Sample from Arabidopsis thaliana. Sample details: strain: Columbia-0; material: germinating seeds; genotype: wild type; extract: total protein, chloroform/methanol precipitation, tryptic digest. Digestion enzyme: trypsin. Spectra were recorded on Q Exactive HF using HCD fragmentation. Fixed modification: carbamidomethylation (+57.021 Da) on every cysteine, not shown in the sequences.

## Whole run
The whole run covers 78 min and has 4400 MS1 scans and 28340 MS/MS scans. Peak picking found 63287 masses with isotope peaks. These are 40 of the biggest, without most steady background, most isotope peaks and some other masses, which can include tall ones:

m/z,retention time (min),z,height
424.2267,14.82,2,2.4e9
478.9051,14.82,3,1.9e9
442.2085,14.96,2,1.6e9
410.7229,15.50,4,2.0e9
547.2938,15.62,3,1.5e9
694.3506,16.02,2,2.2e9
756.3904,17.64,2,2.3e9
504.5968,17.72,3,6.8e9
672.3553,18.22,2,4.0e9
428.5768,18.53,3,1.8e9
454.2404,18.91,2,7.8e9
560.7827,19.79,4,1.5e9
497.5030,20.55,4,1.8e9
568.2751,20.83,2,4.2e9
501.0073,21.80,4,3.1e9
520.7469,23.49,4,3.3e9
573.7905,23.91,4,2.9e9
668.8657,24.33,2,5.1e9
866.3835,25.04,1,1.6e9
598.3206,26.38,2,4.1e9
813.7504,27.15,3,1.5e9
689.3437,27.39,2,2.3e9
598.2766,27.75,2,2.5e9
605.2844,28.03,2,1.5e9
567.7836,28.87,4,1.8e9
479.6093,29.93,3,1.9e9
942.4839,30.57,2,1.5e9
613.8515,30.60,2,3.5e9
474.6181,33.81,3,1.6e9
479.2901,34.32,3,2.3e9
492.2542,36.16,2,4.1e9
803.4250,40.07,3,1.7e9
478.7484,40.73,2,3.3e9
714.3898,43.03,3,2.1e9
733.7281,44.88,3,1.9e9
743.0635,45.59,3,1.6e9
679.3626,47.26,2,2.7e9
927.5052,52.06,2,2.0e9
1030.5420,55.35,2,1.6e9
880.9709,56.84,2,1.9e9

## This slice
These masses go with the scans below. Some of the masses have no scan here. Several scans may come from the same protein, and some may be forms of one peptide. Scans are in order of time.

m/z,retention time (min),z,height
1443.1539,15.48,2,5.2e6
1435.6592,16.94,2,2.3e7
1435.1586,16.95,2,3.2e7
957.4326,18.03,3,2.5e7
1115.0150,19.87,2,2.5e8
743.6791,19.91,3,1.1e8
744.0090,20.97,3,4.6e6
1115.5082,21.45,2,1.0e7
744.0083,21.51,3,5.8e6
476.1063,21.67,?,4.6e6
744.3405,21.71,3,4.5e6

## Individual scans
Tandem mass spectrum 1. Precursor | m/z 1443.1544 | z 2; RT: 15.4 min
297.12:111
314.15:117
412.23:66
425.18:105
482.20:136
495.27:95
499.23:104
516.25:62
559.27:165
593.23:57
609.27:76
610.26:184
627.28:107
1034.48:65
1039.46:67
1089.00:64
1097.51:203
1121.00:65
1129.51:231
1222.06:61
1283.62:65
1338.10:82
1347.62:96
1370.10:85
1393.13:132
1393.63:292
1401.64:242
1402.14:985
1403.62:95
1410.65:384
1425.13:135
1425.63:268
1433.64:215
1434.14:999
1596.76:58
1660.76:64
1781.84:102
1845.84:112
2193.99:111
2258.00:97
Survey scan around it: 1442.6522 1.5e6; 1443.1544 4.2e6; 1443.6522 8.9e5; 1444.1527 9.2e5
Explained peaks:
- y3, 412.23
- y4, 559.27
- y8, 1034.48
- y11, 1347.62
- y14, 1660.76
- y16, 1845.84
- y19++, 1129.51
- y21++, 1222.06
- b3, 314.15
- b5, 499.23
- b6, 627.28
- b9, 1039.46
- y4-CH4SO, 495.27
- y14-CH4SO, 1596.76
- y16-CH4SO, 1781.84
- y19-CH4SO++, 1097.51
- y19-NH3++, 1121.00
- y24-NH3++, 1370.10
- b3-NH3, 297.12
- b4-NH3, 425.18
- b5-NH3, 482.20
- b6-H2O, 609.27
- b6-NH3, 610.26
- b20-NH3, 2193.99
- p-CH4SO++, 1410.65
- p-H2O++, 1433.64
- p-NH3++, 1434.14
Proposed peptide: QGQQGQPWEGQGQQGQQGFRDM[Oxidation]HQK picked at isotope +1 (confidence 90%)
Source protein: 12S seed storage protein CRC (CRC, Q96318)

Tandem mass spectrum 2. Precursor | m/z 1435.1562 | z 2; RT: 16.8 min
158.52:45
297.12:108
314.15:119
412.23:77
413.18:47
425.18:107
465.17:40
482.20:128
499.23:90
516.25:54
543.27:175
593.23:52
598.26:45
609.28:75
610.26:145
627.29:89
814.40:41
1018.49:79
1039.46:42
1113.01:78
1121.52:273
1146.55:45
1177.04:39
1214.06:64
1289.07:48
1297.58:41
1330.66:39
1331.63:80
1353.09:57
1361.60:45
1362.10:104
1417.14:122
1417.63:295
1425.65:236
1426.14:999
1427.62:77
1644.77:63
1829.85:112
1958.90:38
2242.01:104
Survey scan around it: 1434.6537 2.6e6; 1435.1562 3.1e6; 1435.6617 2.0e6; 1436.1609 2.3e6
Explained peaks:
- y3, 412.23
- y4, 543.27
- y6, 814.40
- y8, 1018.49
- y9, 1146.55
- y11, 1331.63
- y14, 1644.77
- y16, 1829.85
- y17, 1958.90
- y19, 2242.01
- y19++, 1121.52
- y21++, 1214.06
- b3, 314.15
- b5, 499.23
- b6, 627.29
- b9, 1039.46
- b23++, 1297.58
- b24++, 1361.60
- y19-NH3++, 1113.01
- y20-NH3++, 1177.04
- b3-NH3, 297.12
- b4-NH3, 425.18
- b5-NH3, 482.20
- b6-H2O, 609.28
- b6-NH3, 610.26
- b23-NH3++, 1289.07
- b24-NH3++, 1353.09
- p-H2O++, 1425.65
- p-NH3++, 1426.14
- PWE internal, 413.18
- PWEGQ internal, 598.26
- b24++ isotope, 1362.10
Proposed peptide: QGQQGQPWEGQGQQGQQGFRDMHQK picked at isotope +1 (confidence 99%)
Source protein: 12S seed storage protein CRC (CRC, Q96318)

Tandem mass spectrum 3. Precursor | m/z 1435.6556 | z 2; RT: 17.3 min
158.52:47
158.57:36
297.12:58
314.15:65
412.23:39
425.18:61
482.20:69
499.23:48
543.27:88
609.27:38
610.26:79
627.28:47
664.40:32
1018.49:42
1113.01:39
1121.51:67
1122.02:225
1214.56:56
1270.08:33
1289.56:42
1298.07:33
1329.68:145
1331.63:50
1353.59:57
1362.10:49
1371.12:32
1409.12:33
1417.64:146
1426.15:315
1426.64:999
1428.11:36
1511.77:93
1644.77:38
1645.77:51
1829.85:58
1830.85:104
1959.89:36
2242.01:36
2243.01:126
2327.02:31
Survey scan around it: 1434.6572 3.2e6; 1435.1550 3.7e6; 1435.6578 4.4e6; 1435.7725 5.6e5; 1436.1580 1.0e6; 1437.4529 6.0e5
Explained peaks:
- y3, 412.23
- y4, 543.27
- y8, 1018.49
- y11, 1331.63
- y14, 1644.77
- y16, 1830.85
- y17, 1959.89
- y19, 2243.01
- y19++, 1122.02
- y21++, 1214.56
- y24++, 1371.12
- b3, 314.15
- b5, 499.23
- b6, 627.28
- b21, 2327.02
- b23++, 1298.07
- b24++, 1362.10
- y19-H2O++, 1113.01
- y22-NH3++, 1270.08
- b3-NH3, 297.12
- b4-NH3, 425.18
- b5-NH3, 482.20
- b6-H2O, 609.27
- b6-NH3, 610.26
- b23-NH3++, 1289.56
- b24-NH3++, 1353.59
- p-H2O++, 1426.15
- p-NH3++, 1426.64
- y14 isotope, 1645.77
Proposed peptide: QGQQGQPWEGQ[Deamidated]GQQGQQGFRDMHQK picked at isotope +1 (confidence 40%) or QGQQGQPWEGQGQQ[Deamidated]GQQGFRDMHQK picked at isotope +1 (confidence 25%) or QGQQGQPWEGQGQ[Deamidated]QGQQGFRDMHQK picked at isotope +1 (confidence 20%)
Source protein: 12S seed storage protein CRC (CRC, Q96318)

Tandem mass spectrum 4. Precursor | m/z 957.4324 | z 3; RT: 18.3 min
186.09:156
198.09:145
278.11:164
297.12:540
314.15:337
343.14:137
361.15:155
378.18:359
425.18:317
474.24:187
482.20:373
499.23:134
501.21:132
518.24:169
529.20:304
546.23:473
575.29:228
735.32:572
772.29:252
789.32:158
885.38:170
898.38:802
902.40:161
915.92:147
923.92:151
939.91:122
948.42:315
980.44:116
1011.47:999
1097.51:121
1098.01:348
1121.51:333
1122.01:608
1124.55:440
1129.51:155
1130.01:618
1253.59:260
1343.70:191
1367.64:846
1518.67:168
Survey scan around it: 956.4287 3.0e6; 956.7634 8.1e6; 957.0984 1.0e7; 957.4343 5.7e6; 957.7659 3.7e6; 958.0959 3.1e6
Explained peaks:
- y16++, 915.92
- y17++, 980.44
- y19++, 1122.01
- b2, 186.09
- b3, 314.15
- b5, 499.23
- y9-NH3, 1129.51
- b3-NH3, 297.12
- b4-NH3, 425.18
- b5-NH3, 482.20
- WEGQ internal, 501.21
Proposed peptide: QGQQGQPWEGQGQ[Deamidated]QGQQGFRDMHQK picked at isotope +1 (confidence 60%) or QGQQGQ[Deamidated]PWEGQGQQGQ[Deamidated]QGFRDMHQK (confidence 5%) or QGQQGQ[Deamidated]PWEGQGQ[Deamidated]QGQQGFRDMHQK (confidence 5%)
Source protein: 12S seed storage protein CRC (CRC, Q96318), if the peptide is right

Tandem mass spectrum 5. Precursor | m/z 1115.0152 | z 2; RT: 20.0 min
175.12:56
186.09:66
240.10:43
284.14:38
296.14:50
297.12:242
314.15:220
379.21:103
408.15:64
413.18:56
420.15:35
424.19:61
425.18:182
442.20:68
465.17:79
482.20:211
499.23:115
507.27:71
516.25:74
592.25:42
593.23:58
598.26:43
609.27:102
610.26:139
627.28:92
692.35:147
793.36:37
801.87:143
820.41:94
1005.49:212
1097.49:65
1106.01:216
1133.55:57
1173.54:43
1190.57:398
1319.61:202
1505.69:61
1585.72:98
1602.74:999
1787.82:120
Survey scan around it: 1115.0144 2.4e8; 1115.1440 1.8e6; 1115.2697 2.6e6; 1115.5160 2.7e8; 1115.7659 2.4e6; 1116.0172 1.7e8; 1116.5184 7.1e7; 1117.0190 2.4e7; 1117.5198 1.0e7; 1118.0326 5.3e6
Explained peaks:
- y1, 175.12
- y3, 379.21
- y4, 507.27
- y6, 692.35
- y7, 820.41
- y9, 1005.49
- y10, 1133.55
- y11, 1190.57
- y12, 1319.61
- y13, 1505.69
- y14, 1602.74
- y14++, 801.87
- y16, 1787.82
- b2, 186.09
- b3, 314.15
- b4, 442.20
- b5, 499.23
- b6, 627.28
- y11-NH3, 1173.54
- y14-NH3, 1585.72
- y14-NH3++, 793.36
- b3-H2O, 296.14
- b3-NH3, 297.12
- b4-H2O, 424.19
- b4-NH3, 425.18
- b5-NH3, 482.20
- b6-H2O, 609.27
- b6-NH3, 610.26
- p-H2O++, 1106.01
- PW internal, 284.14
- PWE internal, 413.18
- PWEGQ internal, 598.26
Proposed peptide: QGQQGQPWEGQGQQGQQGFR (confidence 99%)
Source protein: 12S seed storage protein CRC (CRC, Q96318)

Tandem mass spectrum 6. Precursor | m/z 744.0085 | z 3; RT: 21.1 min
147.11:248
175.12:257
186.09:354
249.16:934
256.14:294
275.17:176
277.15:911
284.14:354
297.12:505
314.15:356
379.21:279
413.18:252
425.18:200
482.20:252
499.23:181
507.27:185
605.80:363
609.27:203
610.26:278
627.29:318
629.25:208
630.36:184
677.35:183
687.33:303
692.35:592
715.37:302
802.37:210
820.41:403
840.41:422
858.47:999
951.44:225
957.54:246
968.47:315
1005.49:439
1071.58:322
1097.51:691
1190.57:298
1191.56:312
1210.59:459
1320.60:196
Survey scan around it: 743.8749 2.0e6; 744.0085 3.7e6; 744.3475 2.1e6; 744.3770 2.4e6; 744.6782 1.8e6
Compared with scan 5, this peptide measures about 0.99 Da heavier. Shared peaks include that scan's b5, b6, y1, y3, y4, y6, y7 and y9. Moved by the same mass, divided by the ion's charge: scan 5's y11 to 1191.56, y12 to 1320.60, y14++ to 802.37.
Explained peaks:
- y1, 175.12
- y3, 379.21
- y4, 507.27
- y6, 692.35
- y7, 820.41
- y9, 1005.49
- y11, 1191.56
- y12, 1320.60
- y14++, 802.37
- b2, 186.09
- b3, 314.15
- b5, 499.23
- b6, 627.29
- b3-NH3, 297.12
- b4-NH3, 425.18
- b5-NH3, 482.20
- b6-H2O, 609.27
- b6-NH3, 610.26
- PWE internal, 413.18
Proposed peptide: QGQQGQPWEGQ[Deamidated]GQQGQQGFR (confidence 90%)
Source protein: 12S seed storage protein CRC (CRC, Q96318)

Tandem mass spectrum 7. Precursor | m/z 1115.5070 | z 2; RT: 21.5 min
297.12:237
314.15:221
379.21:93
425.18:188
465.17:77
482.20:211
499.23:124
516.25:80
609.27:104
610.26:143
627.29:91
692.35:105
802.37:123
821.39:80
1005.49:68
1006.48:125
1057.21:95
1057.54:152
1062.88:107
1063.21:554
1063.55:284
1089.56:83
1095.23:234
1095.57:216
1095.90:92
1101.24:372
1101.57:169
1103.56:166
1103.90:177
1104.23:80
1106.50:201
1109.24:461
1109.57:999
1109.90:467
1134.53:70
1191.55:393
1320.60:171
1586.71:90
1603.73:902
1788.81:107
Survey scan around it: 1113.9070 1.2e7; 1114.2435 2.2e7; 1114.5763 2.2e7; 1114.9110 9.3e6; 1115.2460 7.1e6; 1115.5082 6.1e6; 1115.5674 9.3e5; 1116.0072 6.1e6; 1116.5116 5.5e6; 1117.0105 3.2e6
The same neutral mass as scan 6, at another charge and at about the same time. A modification may sit on another residue here, which would move the fragments between the two sites. Recurring here: that scan's b3, b5, b6, y3, y6, y11, y12 and y14++.
Explained peaks:
- y3, 379.21
- y6, 692.35
- y7, 821.39
- y9, 1006.48
- y10, 1134.53
- y11, 1191.55
- y12, 1320.60
- y14, 1603.73
- y14++, 802.37
- y16, 1788.81
- b3, 314.15
- b5, 499.23
- b6, 627.29
- y14-NH3, 1586.71
- b3-NH3, 297.12
- b4-NH3, 425.18
- b5-NH3, 482.20
- b6-H2O, 609.27
- b6-NH3, 610.26
- p-H2O++, 1106.50
Proposed peptide: QGQQGQPWEGQGQQ[Deamidated]GQQGFR (confidence 85%) or QGQQGQPWEGQGQ[Deamidated]QGQQGFR (confidence 5%)
Source protein: 12S seed storage protein CRC (CRC, Q96318)

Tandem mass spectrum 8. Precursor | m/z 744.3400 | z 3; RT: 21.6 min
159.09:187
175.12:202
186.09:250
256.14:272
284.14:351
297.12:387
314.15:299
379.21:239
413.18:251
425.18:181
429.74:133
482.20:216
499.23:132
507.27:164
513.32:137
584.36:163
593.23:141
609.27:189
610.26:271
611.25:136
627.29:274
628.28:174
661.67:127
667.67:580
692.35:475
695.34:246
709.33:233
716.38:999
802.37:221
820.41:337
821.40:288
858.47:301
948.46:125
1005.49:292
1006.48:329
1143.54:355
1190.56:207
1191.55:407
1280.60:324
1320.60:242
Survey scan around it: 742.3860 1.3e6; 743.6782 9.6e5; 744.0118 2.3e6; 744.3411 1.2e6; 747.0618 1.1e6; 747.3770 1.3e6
Explained peaks:
- y1, 175.12
- y3, 379.21
- y4, 507.27
- y6, 692.35
- y7, 820.41
- y8, 948.46
- y9, 1005.49
- y11, 1191.55
- y12, 1320.60
- y14++, 802.37
- b2, 186.09
- b3, 314.15
- b5, 499.23
- b6, 627.29
- b3-NH3, 297.12
- b4-NH3, 425.18
- b5-NH3, 482.20
- b6-H2O, 609.27
- b6-NH3, 610.26
- PW-CO internal, 256.14
- PW internal, 284.14
- PWE internal, 413.18
- W immonium, 159.09
Proposed peptide: QGQQGQPWEGQ[Deamidated]GQQGQQGFR picked at isotope +1 (confidence 90%)
Source protein: 12S seed storage protein CRC (CRC, Q96318)

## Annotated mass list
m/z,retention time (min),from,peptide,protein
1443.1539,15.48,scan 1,QGQQGQPWEGQGQQGQQGFRDM[Oxidation]HQK picked at isotope +1,CRC
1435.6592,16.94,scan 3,QGQQGQPWEGQ[Deamidated]GQQGQQGFRDMHQK picked at isotope +1 (uncertain),CRC
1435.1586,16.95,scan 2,QGQQGQPWEGQGQQGQQGFRDMHQK picked at isotope +1,CRC
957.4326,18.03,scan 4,QGQQGQPWEGQGQ[Deamidated]QGQQGFRDMHQK picked at isotope +1 (uncertain),"CRC, if the peptide is right"
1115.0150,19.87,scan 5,QGQQGQPWEGQGQQGQQGFR,CRC
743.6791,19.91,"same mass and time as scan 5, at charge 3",QGQQGQPWEGQGQQGQQGFR,CRC
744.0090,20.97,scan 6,QGQQGQPWEGQ[Deamidated]GQQGQQGFR,CRC
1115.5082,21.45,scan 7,QGQQGQPWEGQGQQ[Deamidated]GQQGFR (site uncertain),CRC
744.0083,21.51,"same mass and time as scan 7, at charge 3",QGQQGQPWEGQGQQ[Deamidated]GQQGFR (site uncertain),CRC
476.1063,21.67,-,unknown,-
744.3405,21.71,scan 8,QGQQGQPWEGQ[Deamidated]GQQGQQGFR picked at isotope +1,CRC

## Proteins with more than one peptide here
- Scans 1, 2, 3, 5, 6, 7 and 8: 2 peptides of 12S seed storage protein CRC (CRC, Q96318). These scans cover residues 171-195 of its 524 residues. Scan 4 may belong here too.